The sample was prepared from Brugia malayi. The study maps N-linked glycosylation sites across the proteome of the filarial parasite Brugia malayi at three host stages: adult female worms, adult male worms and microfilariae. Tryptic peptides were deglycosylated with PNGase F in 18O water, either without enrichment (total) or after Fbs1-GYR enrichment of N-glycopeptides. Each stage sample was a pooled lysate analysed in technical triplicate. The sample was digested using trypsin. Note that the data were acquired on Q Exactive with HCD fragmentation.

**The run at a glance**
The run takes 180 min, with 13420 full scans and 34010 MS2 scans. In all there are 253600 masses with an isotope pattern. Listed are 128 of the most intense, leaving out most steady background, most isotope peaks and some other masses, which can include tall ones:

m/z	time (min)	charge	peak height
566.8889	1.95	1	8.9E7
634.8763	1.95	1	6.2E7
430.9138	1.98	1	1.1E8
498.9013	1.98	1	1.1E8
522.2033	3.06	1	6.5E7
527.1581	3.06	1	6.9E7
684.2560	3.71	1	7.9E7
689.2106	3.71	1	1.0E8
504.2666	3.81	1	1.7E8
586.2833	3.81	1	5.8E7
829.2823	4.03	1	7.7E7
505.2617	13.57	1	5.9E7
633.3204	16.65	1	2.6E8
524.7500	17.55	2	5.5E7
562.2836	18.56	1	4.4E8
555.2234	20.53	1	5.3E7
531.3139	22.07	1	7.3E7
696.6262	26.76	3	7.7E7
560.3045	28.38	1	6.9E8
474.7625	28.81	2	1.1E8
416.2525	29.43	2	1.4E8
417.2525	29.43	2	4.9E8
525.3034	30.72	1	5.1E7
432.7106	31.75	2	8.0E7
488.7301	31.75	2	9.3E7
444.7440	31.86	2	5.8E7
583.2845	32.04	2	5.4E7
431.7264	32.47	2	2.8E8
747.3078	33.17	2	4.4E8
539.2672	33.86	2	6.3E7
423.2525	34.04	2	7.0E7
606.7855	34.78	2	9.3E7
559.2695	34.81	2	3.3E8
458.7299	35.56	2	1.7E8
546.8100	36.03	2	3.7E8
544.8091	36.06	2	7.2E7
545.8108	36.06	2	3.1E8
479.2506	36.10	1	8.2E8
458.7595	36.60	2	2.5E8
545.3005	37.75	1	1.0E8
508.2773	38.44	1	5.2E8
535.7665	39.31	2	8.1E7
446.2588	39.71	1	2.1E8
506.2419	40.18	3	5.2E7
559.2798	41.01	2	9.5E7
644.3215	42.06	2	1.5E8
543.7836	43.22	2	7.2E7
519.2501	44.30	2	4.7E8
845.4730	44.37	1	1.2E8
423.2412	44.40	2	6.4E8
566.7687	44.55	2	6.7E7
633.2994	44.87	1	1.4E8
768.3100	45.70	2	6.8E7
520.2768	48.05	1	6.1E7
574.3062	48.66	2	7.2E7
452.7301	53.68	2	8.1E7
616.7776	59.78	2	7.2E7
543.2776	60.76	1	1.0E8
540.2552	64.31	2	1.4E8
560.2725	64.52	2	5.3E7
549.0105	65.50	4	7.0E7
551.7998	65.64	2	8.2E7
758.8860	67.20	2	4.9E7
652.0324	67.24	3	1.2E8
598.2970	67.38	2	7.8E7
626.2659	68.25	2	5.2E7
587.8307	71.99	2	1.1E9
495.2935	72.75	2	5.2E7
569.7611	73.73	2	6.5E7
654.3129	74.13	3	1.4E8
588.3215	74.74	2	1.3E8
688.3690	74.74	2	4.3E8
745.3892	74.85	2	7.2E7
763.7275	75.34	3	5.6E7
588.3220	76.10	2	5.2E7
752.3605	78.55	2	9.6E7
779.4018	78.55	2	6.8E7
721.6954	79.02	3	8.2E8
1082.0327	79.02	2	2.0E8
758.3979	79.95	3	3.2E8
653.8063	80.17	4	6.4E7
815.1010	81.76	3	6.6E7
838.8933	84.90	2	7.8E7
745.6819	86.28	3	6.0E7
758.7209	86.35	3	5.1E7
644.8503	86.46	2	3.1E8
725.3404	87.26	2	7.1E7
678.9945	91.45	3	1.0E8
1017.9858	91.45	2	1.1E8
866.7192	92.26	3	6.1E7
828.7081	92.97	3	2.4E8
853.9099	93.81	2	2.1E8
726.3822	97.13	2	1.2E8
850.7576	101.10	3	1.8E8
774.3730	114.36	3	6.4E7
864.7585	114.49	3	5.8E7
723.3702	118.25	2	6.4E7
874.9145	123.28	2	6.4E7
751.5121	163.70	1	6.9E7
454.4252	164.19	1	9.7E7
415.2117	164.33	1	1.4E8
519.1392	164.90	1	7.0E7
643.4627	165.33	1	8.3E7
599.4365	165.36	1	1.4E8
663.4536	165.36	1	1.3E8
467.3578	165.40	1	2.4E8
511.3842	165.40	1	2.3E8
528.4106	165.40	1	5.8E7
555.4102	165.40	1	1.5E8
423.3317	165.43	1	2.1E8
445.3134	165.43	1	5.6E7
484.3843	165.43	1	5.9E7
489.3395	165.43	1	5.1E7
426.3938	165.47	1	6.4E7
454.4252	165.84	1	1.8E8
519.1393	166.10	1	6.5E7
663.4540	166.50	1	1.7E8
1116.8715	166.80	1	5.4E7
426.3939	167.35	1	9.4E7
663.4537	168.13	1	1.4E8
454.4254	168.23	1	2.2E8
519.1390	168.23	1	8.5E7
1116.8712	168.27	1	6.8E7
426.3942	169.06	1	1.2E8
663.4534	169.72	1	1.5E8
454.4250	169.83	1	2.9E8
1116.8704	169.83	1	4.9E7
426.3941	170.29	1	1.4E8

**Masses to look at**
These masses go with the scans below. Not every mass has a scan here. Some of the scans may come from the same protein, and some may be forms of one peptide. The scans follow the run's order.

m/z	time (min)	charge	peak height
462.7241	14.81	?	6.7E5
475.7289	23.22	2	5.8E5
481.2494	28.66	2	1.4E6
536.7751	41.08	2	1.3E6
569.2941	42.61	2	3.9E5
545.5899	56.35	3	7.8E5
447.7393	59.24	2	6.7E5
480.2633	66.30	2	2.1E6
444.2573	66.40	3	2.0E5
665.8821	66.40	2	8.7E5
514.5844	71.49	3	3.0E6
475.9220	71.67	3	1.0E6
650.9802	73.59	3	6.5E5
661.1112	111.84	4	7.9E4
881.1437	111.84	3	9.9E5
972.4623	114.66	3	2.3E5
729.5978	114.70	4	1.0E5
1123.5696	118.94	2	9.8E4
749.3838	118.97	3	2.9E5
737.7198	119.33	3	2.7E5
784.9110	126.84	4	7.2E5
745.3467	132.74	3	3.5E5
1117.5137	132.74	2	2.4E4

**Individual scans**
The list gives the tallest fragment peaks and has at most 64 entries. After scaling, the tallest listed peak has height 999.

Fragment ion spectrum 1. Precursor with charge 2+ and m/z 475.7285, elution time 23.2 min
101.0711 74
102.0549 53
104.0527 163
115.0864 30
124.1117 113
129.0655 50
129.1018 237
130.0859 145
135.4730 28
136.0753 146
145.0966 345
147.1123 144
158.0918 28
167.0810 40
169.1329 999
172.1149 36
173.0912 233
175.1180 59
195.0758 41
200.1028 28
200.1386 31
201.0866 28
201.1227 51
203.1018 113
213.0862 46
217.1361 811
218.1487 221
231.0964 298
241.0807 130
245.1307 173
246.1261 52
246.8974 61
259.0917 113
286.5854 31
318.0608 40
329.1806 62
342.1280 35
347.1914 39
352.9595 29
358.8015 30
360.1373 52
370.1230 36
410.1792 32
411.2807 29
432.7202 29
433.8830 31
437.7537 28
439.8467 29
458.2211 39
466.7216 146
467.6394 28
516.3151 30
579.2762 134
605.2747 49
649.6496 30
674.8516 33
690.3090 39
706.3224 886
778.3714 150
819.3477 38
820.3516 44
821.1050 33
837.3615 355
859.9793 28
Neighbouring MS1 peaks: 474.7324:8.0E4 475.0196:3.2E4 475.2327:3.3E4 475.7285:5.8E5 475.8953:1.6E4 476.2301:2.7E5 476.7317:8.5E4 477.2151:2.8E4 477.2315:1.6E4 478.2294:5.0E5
Annotation: 102.0549 (imm E); 104.0527 (imm M); 129.1018 (y1-H2O); 130.0859 (y1-NH3); 147.1123 (y1); 173.0912 (EA-CO internal); 200.1386 (y2-H2O); 201.0866 (EA internal); 201.1227 (y2-NH3); 203.1018 (TE-CO internal); 213.0862 (TE-H2O internal); 217.1361 (a2); 218.1487 (y2); 231.0964 (TE internal); 241.0807 (EE-H2O internal); 245.1307 (b2); 259.0917 (EE internal); 329.1806 (y3-H2O); 342.1280 (TEE-H2O internal); 347.1914 (y3); 360.1373 (TEE internal); 410.1792 (y7-H2O^2+); 458.2211 (y4-H2O); 466.7216 (precursor-H2O^2+); 605.2747 (y5); 706.3224 (y6); 819.3477 (y7-H2O); 837.3615 (y7)
Interpretation: IMTEEEAK
Match probability: 99%
Source protein: BMA-CYC-1 (bma-cyc-1, A0A0K0IZY1)

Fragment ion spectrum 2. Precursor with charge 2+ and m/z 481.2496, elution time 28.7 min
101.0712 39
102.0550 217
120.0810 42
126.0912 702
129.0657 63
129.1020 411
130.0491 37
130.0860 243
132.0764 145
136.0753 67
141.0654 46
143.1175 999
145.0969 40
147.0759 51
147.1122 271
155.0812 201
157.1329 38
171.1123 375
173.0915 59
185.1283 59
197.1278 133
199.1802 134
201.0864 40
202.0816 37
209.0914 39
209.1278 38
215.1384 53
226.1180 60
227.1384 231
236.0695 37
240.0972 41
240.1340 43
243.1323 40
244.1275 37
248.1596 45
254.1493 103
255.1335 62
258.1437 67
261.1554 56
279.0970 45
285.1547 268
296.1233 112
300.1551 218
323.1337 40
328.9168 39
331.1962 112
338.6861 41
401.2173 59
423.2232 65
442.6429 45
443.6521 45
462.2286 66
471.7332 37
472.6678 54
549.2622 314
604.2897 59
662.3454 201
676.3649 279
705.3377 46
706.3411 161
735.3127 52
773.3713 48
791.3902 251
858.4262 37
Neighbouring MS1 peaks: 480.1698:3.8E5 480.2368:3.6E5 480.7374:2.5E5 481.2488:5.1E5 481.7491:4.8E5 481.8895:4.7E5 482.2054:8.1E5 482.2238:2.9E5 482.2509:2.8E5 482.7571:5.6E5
Annotation: 102.0550 (imm E); 129.1020 (y1-H2O); 130.0860 (y1-NH3); 143.1175 (a2); 147.1122 (y1); 171.1123 (b2); 244.1275 (y2-NH3); 261.1554 (y2); 300.1551 (b3); 462.2286 (y4); 549.2622 (y5); 662.3454 (y6); 773.3713 (y7-H2O); 791.3902 (y7)
Interpretation: GIELSSNNK
Match probability: 90%
Source protein: Uncharacterized protein (Bm11073, A0A4E9FP93)

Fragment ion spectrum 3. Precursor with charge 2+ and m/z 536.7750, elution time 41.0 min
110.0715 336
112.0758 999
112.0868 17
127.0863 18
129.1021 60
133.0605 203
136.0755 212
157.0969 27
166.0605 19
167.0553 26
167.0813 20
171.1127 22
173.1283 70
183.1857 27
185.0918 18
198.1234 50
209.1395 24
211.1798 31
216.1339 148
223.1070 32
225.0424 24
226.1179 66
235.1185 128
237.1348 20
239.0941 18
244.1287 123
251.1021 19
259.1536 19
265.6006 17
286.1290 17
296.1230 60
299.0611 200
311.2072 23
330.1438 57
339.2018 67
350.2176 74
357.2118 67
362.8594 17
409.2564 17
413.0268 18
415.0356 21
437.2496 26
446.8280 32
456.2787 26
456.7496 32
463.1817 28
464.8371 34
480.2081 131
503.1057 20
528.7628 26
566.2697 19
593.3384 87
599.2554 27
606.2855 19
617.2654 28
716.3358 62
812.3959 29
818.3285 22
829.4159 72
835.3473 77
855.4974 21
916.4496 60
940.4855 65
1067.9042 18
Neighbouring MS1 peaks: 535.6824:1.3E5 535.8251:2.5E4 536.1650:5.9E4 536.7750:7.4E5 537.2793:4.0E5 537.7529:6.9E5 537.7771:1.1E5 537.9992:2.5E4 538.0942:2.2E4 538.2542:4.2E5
Annotation: no assignments
Interpretation: no reliable match

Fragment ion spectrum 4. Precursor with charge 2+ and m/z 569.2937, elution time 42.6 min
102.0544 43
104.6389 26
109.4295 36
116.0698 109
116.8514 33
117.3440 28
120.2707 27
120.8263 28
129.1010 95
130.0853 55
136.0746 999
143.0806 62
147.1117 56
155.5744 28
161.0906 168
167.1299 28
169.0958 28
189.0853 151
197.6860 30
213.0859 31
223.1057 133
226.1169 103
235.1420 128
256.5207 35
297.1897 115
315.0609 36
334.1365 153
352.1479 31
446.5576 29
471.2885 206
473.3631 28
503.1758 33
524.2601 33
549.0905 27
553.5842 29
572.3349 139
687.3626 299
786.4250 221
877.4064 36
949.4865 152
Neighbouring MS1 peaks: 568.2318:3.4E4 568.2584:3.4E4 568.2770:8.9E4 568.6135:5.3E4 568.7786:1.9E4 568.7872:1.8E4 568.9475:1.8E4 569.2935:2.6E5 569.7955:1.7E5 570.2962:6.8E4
Annotation: 129.1010 (y1-H2O); 130.0853 (y1-NH3); 136.0746 (imm Y); 147.1117 (y1); 161.0906 (a2); 169.0958 (PA internal); 189.0853 (b2); 226.1169 (PAG internal); 334.1365 (b3-H2O); 352.1479 (b3); 471.2885 (y5); 572.3349 (y6); 687.3626 (y7); 786.4250 (y8); 949.4865 (y9)
Interpretation: TSYVDTPAGVK
Match probability: 99%
Source protein: BMA-CYC-1 (bma-cyc-1, A0A0K0IZY1)

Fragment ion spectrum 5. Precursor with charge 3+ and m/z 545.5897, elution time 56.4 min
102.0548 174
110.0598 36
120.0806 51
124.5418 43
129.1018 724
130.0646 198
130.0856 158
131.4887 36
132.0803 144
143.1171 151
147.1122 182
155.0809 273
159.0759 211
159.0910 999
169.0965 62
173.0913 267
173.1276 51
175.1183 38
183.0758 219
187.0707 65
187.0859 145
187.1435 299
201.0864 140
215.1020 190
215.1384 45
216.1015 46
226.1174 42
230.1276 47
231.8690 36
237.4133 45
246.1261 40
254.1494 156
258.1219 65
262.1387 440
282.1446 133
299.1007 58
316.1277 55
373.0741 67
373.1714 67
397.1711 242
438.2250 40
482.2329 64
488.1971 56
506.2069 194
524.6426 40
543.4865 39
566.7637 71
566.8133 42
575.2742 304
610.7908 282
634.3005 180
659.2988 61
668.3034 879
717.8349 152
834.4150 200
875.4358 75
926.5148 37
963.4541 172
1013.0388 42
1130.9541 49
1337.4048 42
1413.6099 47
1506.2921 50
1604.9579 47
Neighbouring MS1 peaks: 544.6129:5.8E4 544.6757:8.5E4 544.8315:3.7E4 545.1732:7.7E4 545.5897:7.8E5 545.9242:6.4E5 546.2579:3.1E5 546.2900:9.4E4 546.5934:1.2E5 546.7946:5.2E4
Annotation: 102.0548 (a1); 129.1018 (y1-H2O); 130.0856 (y1-NH3); 147.1122 (y1); 159.0759 (DA-CO internal); 159.0910 (imm W); 173.0913 (a2); 183.0758 (b2-H2O); 187.0707 (DA internal); 201.0864 (b2); 215.1020 (VD internal); 230.1276 (AW-CO internal); 258.1219 (AW internal); 262.1387 (y2); 282.1446 (b3-H2O); 316.1277 (WE internal); 373.1714 (KED internal); 397.1711 (b4-H2O); 482.2329 (y8^2+); 488.1971 (y4-H2O); 506.2069 (y4); 566.7637 (y9-NH3^2+); 575.2742 (y9^2+); 610.7908 (y10^2+); 634.3005 (y5); 659.2988 (y11-H2O^2+); 668.3034 (y11^2+); 717.8349 (y12^2+); 834.4150 (y7); 963.4541 (y8)
Interpretation: EAVDAWESIKEDDK
Match probability: 99%
Source protein: a variant or close relative of Uncharacterized protein (Bm11073, A0A4E9FP93)

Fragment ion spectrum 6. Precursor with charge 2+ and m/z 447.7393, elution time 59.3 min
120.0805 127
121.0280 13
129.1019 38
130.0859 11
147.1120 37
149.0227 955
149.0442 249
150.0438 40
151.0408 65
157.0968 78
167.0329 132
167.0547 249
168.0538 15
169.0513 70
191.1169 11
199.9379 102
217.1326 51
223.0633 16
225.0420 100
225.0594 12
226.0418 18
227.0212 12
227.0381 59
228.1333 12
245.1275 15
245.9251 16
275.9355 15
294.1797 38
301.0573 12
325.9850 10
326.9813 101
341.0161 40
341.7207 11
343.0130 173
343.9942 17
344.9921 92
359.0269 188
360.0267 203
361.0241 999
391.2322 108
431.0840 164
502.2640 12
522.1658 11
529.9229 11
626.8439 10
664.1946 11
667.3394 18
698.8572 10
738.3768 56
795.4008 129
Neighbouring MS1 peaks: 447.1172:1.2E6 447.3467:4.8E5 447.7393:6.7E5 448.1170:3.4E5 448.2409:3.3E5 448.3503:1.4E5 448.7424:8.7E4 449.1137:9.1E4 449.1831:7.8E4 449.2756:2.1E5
Annotation: 120.0805 (imm F); 129.1019 (a2); 130.0859 (y1-NH3); 147.1120 (y1); 157.0968 (b2); 228.1333 (b3); 294.1797 (y2); 391.2322 (y3); 502.2640 (y4-H2O); 667.3394 (y5); 738.3768 (y6); 795.4008 (y7)
Interpretation: VGAFEPFK
Match probability: 90%
Source protein: Nucleolar protein 56 (Bma-nol-56, A0A4E9FEM3)

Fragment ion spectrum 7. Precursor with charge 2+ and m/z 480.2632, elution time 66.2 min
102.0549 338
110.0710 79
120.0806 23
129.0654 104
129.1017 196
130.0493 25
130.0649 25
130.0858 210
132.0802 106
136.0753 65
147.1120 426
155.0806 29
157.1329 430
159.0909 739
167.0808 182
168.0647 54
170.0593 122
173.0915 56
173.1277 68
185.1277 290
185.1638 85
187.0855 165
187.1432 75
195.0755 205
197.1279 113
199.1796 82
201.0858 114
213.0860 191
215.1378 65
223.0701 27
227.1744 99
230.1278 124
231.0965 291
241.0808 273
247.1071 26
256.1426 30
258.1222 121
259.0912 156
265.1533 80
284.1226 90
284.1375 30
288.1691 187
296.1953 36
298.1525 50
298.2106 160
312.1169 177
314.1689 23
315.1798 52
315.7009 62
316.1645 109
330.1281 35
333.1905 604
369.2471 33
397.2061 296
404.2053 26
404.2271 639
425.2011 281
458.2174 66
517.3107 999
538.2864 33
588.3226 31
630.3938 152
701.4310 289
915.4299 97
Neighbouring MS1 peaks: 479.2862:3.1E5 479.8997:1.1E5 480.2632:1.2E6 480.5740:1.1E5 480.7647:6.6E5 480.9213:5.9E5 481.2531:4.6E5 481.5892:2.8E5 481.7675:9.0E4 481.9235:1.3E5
Annotation: 102.0549 (a1); 129.1017 (y1-H2O); 130.0858 (y1-NH3); 147.1120 (y1); 157.1329 (AI-CO internal); 159.0909 (imm W); 173.0915 (EA-CO internal); 185.1277 (AI internal); 199.1796 (IL-CO internal); 201.0858 (EA internal); 227.1744 (IL internal); 230.1278 (AW-CO internal); 231.0965 (a2); 241.0808 (b2-H2O); 258.1222 (AW internal); 259.0912 (b2); 298.2106 (AIL internal); 312.1169 (b3-H2O); 314.1689 (EAI internal); 315.1798 (y2-H2O); 315.7009 (y5^2+); 316.1645 (y2-NH3); 330.1281 (b3); 333.1905 (y2); 369.2471 (AILA internal); 404.2271 (y3); 425.2011 (b4-H2O); 517.3107 (y4); 538.2864 (b5-H2O); 630.3938 (y5); 701.4310 (y6)
Interpretation: EEAILAWK
Match probability: 99%
Source protein: Uncharacterized protein (Bm11073, A0A4E9FP93)

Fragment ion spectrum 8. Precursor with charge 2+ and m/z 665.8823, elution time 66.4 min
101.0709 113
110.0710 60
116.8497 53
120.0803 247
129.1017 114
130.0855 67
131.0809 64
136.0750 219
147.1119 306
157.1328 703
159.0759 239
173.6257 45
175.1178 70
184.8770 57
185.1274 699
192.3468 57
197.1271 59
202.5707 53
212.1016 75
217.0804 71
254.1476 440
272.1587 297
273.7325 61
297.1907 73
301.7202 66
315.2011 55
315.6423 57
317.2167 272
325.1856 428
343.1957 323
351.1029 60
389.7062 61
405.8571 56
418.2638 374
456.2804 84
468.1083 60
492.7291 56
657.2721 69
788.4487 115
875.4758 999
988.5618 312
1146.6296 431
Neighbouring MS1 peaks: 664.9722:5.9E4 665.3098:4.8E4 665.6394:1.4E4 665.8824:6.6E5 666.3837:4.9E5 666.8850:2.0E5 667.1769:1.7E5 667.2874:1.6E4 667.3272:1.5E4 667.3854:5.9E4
Annotation: 101.0709 (imm Q); 129.1017 (y1-H2O); 130.0855 (y1-NH3); 131.0809 (AS-CO internal); 147.1119 (y1); 157.1328 (a2); 159.0759 (AS internal); 185.1274 (b2); 217.0804 (SE internal); 254.1476 (b3-H2O); 272.1587 (b3); 315.2011 (a4); 317.2167 (y3); 325.1856 (b4-H2O); 343.1957 (b4); 418.2638 (y4); 456.2804 (b5); 788.4487 (y7); 875.4758 (y8); 988.5618 (y9); 1146.6296 (y11)
Interpretation: LASAISEQITGIK
Match probability: 99%
Source protein: Nucleolar protein 56 (Bma-nol-56, A0A4E9FEM3)

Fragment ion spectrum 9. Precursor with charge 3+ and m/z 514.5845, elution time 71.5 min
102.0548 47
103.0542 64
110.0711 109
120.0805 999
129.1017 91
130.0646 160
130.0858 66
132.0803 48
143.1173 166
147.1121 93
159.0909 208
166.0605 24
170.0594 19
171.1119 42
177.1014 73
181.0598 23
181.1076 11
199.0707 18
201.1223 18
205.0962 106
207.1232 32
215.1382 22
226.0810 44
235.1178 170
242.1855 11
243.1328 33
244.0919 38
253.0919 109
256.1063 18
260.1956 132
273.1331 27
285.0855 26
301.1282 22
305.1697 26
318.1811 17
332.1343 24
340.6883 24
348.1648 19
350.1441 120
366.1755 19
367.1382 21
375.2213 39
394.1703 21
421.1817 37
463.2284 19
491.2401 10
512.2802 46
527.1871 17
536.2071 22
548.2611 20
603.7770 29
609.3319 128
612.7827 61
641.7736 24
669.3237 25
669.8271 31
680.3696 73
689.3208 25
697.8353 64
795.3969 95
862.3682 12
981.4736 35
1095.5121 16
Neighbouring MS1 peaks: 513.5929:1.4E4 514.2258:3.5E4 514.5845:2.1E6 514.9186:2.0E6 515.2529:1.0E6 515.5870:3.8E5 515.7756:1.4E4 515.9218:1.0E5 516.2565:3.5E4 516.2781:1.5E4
Annotation: 102.0548 (imm E); 110.0711 (imm H); 120.0805 (imm F); 129.1017 (y1-H2O); 130.0858 (y1-NH3); 143.1173 (GI-CO internal); 147.1121 (y1); 159.0909 (imm W); 171.1119 (GI internal); 177.1014 (a2); 205.0962 (b2); 207.1232 (PH-CO internal); 215.1382 (IE-CO internal); 226.0810 (EN-H2O internal); 235.1178 (PH internal); 242.1855 (y2-H2O); 243.1328 (IE internal); 244.0919 (EN internal); 253.0919 (HD internal); 260.1956 (y2); 273.1331 (NW-CO internal); 301.1282 (NW internal); 305.1697 (y5^2+); 318.1811 (b3); 340.6883 (y6^2+); 350.1441 (PHD internal); 366.1755 (HDL internal); 375.2213 (y3); 421.1817 (DAPH internal); 463.2284 (PHDL internal); 491.2401 (y8^2+); 512.2802 (y4); 548.2611 (y9^2+); 603.7770 (y10-H2O^2+); 609.3319 (y5); 612.7827 (y10^2+); 641.7736 (b11^2+); 669.3237 (y11^2+); 669.8271 (y11^2+ 13C); 680.3696 (y6); 697.8353 (y12^2+); 795.3969 (y7); 862.3682 (b7); 981.4736 (y8); 1095.5121 (y9)
Interpretation: FGIENWDAPHDLK
Match probability: 99%
Source protein: Uncharacterized protein (Bm11073, A0A4E9FP93)

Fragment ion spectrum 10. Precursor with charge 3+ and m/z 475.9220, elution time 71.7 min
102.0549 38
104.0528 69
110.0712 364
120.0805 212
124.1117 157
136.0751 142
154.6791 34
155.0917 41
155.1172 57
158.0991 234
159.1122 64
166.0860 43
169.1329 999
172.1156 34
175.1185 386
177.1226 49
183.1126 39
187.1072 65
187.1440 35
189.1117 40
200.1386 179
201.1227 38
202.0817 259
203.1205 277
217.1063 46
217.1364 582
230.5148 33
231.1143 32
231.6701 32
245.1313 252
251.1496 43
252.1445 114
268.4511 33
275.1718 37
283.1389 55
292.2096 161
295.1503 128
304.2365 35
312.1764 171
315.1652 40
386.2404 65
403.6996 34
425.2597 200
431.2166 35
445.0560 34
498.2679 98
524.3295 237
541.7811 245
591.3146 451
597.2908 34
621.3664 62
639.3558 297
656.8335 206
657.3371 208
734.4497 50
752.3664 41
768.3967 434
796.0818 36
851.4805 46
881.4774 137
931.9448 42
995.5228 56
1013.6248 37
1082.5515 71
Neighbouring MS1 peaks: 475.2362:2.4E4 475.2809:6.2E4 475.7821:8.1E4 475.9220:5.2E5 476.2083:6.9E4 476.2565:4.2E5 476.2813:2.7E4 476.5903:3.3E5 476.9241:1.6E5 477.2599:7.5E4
Annotation: 102.0549 (imm E); 104.0528 (imm M); 110.0712 (imm H); 159.1122 (VS-CO internal); 175.1185 (y1); 187.1072 (VS internal); 202.0817 (SN internal); 203.1205 (MV-CO internal); 217.1364 (a2); 231.1143 (MV internal); 245.1313 (b2); 251.1496 (IH internal); 295.1503 (y2-NH3); 312.1764 (y2); 315.1652 (SNI internal); 425.2597 (y3); 498.2679 (y8^2+); 524.3295 (y4); 541.7811 (y9^2+); 591.3146 (y10^2+); 639.3558 (y5); 656.8335 (y11^2+); 657.3371 (y11^2+ 13C); 768.3967 (y6); 881.4774 (y7); 995.5228 (y8); 1082.5515 (y9)
Interpretation: IMVSNIEDVIHR
Match probability: 99%
Source protein: BMA-SEC-22 (bma-sec-22, A0A0I9N445)

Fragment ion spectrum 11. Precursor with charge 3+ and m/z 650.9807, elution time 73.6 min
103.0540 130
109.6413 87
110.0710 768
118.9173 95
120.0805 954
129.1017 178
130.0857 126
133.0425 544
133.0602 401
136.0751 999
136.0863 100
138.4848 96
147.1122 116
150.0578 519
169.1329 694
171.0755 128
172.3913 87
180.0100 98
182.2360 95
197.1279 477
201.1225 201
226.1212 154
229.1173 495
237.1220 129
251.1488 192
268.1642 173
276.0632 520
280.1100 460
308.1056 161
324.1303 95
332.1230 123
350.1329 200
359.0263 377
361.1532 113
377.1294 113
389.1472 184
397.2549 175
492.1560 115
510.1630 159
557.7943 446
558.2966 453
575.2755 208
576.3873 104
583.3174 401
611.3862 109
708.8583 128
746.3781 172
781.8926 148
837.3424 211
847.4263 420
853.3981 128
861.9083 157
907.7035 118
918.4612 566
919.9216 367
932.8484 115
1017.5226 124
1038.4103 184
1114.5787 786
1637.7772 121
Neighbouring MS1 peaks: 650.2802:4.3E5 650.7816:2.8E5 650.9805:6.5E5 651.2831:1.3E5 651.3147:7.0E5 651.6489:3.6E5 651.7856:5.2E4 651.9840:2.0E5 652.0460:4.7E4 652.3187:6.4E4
Annotation: 110.0710 (imm H); 120.0805 (imm F); 129.1017 (y1-H2O); 130.0857 (y1-NH3); 133.0425 (imm C(cam)); 136.0751 (imm Y); 147.1122 (y1); 169.1329 (VP-CO internal); 197.1279 (VP internal); 201.1225 (a2); 229.1173 (b2); 251.1488 (HL internal); 268.1642 (PVA internal); 276.0632 (DC[+57.0215] internal); 280.1100 (C[+57.0215]F-CO internal); 308.1056 (C[+57.0215]F internal); 324.1303 (GEH internal); 332.1230 (FSD-H2O internal); 350.1329 (FSD internal); 361.1532 (a3); 389.1472 (b3); 397.2549 (y3); 510.1630 (DC[+57.0215]FS internal); 557.7943 (y10^2+); 558.2966 (y10^2+ 13C); 583.3174 (y5); 746.3781 (y6); 781.8926 (y14^2+); 837.3424 (b7); 847.4263 (y7); 853.3981 (y15-NH3^2+); 861.9083 (y15^2+); 918.4612 (y8); 1017.5226 (y9); 1114.5787 (y10)
Interpretation: IDC[+57.0215]FSDVPVATYGEHLK
Match probability: 99%
Source protein: Nucleolar protein 56 (Bma-nol-56, A0A4E9FEM3)

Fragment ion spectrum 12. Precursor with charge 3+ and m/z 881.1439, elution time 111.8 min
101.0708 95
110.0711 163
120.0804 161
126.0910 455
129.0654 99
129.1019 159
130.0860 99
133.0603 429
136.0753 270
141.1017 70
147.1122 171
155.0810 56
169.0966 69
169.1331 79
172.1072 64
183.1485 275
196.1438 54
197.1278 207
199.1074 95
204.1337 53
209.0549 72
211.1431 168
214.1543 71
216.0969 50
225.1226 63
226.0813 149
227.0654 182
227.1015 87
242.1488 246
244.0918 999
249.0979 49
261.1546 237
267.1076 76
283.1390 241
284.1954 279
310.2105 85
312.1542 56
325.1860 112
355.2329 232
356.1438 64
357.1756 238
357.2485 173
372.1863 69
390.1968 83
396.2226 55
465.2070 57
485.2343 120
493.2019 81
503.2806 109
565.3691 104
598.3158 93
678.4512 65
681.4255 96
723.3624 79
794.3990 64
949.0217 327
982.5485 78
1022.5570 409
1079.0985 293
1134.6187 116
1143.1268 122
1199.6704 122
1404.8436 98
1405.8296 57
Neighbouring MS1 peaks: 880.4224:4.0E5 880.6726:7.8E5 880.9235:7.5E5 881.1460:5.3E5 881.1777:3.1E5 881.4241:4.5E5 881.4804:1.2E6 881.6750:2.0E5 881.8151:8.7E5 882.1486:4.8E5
Annotation: 101.0708 (imm Q); 110.0711 (imm H); 120.0804 (imm F); 129.1019 (y1-H2O); 130.0860 (y1-NH3); 141.1017 (AP-CO internal); 147.1122 (y1); 169.0966 (AP internal); 169.1331 (PV-CO internal); 183.1485 (PL-CO internal); 197.1278 (PV internal); 199.1074 (PE-CO internal); 211.1431 (PL internal); 214.1543 (QL-CO internal); 216.0969 (a2); 226.0813 (b2-H2O); 227.0654 (b2-NH3); 227.1015 (PE internal); 242.1488 (QL internal); 244.0918 (b2); 249.0979 (EH-H2O internal); 267.1076 (EH internal); 310.2105 (PVL internal); 325.1860 (PLN internal); 355.2329 (LQI internal); 356.1438 (PEE internal); 357.1756 (b3); 357.2485 (y3); 396.2226 (APLN internal); 485.2343 (b4); 493.2019 (PEEH internal); 598.3158 (b5); 681.4255 (y6); 949.0217 (y17^2+); 982.5485 (y9); 1022.5570 (y18^2+); 1079.0985 (y19^2+); 1134.6187 (y20-NH3^2+); 1143.1268 (y20^2+); 1199.6704 (y21^2+); 1404.8436 (y13)
Interpretation: DQLQIFPEEHPVLLTEAPLNPLK
Match probability: 90%
Source protein: BMA-ARP-1 (Bma-arp-1, A0A0J9XUT5)

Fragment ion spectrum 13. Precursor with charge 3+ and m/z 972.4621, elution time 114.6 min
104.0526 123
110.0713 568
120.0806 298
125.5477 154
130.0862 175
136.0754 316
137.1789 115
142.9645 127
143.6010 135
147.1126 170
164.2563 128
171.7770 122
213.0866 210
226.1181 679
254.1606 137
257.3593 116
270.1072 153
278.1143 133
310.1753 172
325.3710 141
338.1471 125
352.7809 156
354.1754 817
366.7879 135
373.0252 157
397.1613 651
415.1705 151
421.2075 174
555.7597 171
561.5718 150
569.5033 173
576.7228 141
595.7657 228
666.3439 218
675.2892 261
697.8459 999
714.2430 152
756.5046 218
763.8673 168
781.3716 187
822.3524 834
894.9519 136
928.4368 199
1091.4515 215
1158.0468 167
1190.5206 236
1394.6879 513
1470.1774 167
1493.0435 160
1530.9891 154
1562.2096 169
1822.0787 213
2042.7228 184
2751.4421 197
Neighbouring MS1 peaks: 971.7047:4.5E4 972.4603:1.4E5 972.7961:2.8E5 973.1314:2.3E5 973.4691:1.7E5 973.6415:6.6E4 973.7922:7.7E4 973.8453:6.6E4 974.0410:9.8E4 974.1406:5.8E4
Annotation: 104.0526 (imm M); 110.0713 (imm H); 120.0806 (imm F); 130.0862 (y1-NH3); 136.0754 (imm Y); 147.1126 (y1); 213.0866 (PD internal); 226.1181 (PQ internal); 270.1072 (PDG internal); 278.1143 (YN internal); 310.1753 (y2); 338.1471 (b5^2+); 354.1754 (PQQ internal); 397.1613 (b3-H2O); 415.1705 (b3); 421.2075 (y3-H2O); 595.7657 (b10^2+); 666.3439 (y6); 675.2892 (b5); 697.8459 (y12^2+); 781.3716 (y7); 822.3524 (b6); 928.4368 (y8); 1091.4515 (b9); 1190.5206 (b10); 1394.6879 (y12)
Interpretation: HYNPYFPDGVISMPQQLFDGGIEYK
Match probability: 90%
Source protein: BMA-CYC-1 (bma-cyc-1, A0A0K0IZY1)

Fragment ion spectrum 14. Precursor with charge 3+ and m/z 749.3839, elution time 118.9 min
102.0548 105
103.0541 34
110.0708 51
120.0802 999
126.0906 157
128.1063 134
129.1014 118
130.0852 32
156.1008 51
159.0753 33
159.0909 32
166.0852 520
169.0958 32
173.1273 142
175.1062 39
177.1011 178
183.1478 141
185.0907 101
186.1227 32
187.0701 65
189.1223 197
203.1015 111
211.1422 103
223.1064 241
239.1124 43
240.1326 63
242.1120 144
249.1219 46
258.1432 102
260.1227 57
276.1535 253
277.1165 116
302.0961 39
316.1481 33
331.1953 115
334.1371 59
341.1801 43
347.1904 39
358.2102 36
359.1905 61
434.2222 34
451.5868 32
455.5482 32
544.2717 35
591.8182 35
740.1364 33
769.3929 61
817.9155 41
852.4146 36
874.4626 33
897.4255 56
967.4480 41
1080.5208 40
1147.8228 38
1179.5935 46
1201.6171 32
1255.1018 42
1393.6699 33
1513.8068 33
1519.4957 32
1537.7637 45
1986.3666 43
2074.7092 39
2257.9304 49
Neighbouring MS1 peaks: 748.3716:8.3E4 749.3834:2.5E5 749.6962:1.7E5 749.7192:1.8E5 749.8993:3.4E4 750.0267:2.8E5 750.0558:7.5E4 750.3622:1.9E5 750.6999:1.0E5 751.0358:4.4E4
Annotation: 102.0548 (imm E); 110.0708 (imm H); 120.0802 (imm F); 159.0753 (TG internal); 166.0852 (y1); 175.1062 (a2); 183.1478 (PI-CO internal); 185.0907 (b2-H2O); 187.0701 (EG internal); 203.1015 (b2); 211.1422 (PI internal); 223.1064 (y2); 239.1124 (TH internal); 240.1326 (TGV-H2O internal); 242.1120 (b3-H2O); 249.1219 (FE-CO internal); 258.1432 (TGV internal); 260.1227 (b3); 277.1165 (FE internal); 316.1481 (LDS internal); 331.1953 (a4); 334.1371 (y3-H2O); 341.1801 (b4-H2O); 358.2102 (PIF internal); 359.1905 (b4); 544.2717 (PIFEG internal); 769.3929 (b16^2+); 817.9155 (b17^2+); 874.4626 (b18^2+); 1537.7637 (b16)
Interpretation: TTGVVLDSGDGVTHVVPIFEGF
Match probability: 90%
Source protein: BMA-ARP-1 (Bma-arp-1, A0A0J9XUT5)

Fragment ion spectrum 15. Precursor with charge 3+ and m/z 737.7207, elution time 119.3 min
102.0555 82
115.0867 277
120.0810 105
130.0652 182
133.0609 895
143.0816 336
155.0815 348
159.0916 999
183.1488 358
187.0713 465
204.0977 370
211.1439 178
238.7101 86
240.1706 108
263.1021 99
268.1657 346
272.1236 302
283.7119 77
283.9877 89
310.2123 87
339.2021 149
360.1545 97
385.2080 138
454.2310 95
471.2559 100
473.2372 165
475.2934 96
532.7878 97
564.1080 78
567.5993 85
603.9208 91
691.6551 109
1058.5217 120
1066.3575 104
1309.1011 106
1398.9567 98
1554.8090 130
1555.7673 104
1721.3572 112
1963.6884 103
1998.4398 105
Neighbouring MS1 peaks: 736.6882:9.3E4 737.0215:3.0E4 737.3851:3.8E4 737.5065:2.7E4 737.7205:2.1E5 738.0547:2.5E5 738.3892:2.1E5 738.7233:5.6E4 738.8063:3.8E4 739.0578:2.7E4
Annotation: 102.0555 (imm E); 115.0867 (a2); 120.0810 (imm F); 133.0609 (y1); 143.0816 (b2); 155.0815 (PG internal); 159.0916 (imm W); 187.0713 (y2-NH3); 204.0977 (y2); 268.1657 (PGI internal); 272.1236 (b3); 339.2021 (PGIA internal); 385.2080 (b4); 454.2310 (y5-NH3); 471.2559 (y5); 1554.8090 (b14)
Interpretation: AAEILFRPDIIGEEWPGIAN
Match probability: 90%
Source protein: BMA-ARP-1 (Bma-arp-1, A0A0J9XUT5)

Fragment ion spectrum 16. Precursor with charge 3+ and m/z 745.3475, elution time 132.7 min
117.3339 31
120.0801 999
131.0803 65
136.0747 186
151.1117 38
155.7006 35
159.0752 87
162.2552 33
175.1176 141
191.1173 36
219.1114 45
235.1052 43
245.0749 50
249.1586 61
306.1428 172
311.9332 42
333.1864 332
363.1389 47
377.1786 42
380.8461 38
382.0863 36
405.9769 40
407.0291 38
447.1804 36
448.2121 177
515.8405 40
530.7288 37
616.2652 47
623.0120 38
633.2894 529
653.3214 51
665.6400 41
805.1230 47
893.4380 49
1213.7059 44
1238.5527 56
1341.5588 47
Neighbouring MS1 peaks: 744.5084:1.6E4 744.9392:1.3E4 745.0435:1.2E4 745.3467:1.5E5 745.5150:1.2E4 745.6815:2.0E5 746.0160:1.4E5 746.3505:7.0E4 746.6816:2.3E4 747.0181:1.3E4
Annotation: 120.0801 (imm F); 131.0803 (a2); 136.0747 (imm Y); 159.0752 (b2); 175.1176 (y1); 191.1173 (AF-CO internal); 219.1114 (AF internal); 235.1052 (AY internal); 245.0749 (ED internal); 306.1428 (b3); 333.1864 (y3); 377.1786 (b4); 448.2121 (y4); 616.2652 (y6-NH3); 633.2894 (y6); 653.3214 (b6); 893.4380 (y8); 1238.5527 (y11); 1341.5588 (b12)
Interpretation: SAFAYLEDVTDEFLGQN[+0.9840]GTR
Match probability: 99%
Source protein: BMA-SEC-22 (bma-sec-22, A0A0I9N445)

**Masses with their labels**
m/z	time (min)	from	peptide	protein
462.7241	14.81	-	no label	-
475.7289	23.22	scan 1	IMTEEEAK	bma-cyc-1
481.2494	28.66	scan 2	GIELSSNNK	Uncharacterized protein (A0A4E9FP93)
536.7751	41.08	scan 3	no label	-
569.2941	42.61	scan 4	TSYVDTPAGVK	bma-cyc-1
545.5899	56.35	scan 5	EAVDAWESIKEDDK	a variant or close relative of Uncharacterized protein (A0A4E9FP93)
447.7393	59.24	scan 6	VGAFEPFK	Bma-nol-56
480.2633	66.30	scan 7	EEAILAWK	Uncharacterized protein (A0A4E9FP93)
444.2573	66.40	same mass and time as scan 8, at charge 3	LASAISEQITGIK	Bma-nol-56
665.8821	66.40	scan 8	LASAISEQITGIK	Bma-nol-56
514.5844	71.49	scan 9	FGIENWDAPHDLK	Uncharacterized protein (A0A4E9FP93)
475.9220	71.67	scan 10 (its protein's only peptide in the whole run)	IMVSNIEDVIHR	bma-sec-22 (rests on one peptide)
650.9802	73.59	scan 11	IDC[+57.0215]FSDVPVATYGEHLK	Bma-nol-56
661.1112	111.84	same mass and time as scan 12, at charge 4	DQLQIFPEEHPVLLTEAPLNPLK	Bma-arp-1
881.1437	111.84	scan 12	DQLQIFPEEHPVLLTEAPLNPLK	Bma-arp-1
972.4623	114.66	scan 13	HYNPYFPDGVISMPQQLFDGGIEYK	bma-cyc-1
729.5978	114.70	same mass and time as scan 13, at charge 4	HYNPYFPDGVISMPQQLFDGGIEYK	bma-cyc-1
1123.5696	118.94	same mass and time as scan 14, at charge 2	TTGVVLDSGDGVTHVVPIFEGF	Bma-arp-1
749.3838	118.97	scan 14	TTGVVLDSGDGVTHVVPIFEGF	Bma-arp-1
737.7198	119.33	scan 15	AAEILFRPDIIGEEWPGIAN	Bma-arp-1
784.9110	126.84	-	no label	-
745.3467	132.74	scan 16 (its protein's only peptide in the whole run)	SAFAYLEDVTDEFLGQN[+0.9840]GTR	bma-sec-22 (rests on one peptide)
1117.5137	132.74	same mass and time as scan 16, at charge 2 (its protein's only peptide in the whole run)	SAFAYLEDVTDEFLGQN[+0.9840]GTR	bma-sec-22 (rests on one peptide)

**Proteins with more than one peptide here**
- Scans 1, 4 and 13: 3 peptides of BMA-CYC-1 (bma-cyc-1, A0A0K0IZY1). These scans cover residues 108-115, 184-194 and 200-224 of its 303 residues.
- Scans 2, 5, 7 and 9: 4 peptides of Uncharacterized protein (Bm11073, A0A4E9FP93) or of its close relatives.
- Scans 6, 8 and 11: 3 peptides of Nucleolar protein 56 (Bma-nol-56, A0A4E9FEM3). These scans cover residues 50-57, 103-115 and 386-402 of its 598 residues.
- Scans 10 and 16: 2 peptides of BMA-SEC-22 (bma-sec-22, A0A0I9N445). These scans cover residues 115-134 and 179-190 of its 246 residues.
- Scans 12, 14 and 15: 3 peptides of BMA-ARP-1 (Bma-arp-1, A0A0J9XUT5). These scans cover residues 97-119, 153-174 and 258-277 of its 376 residues.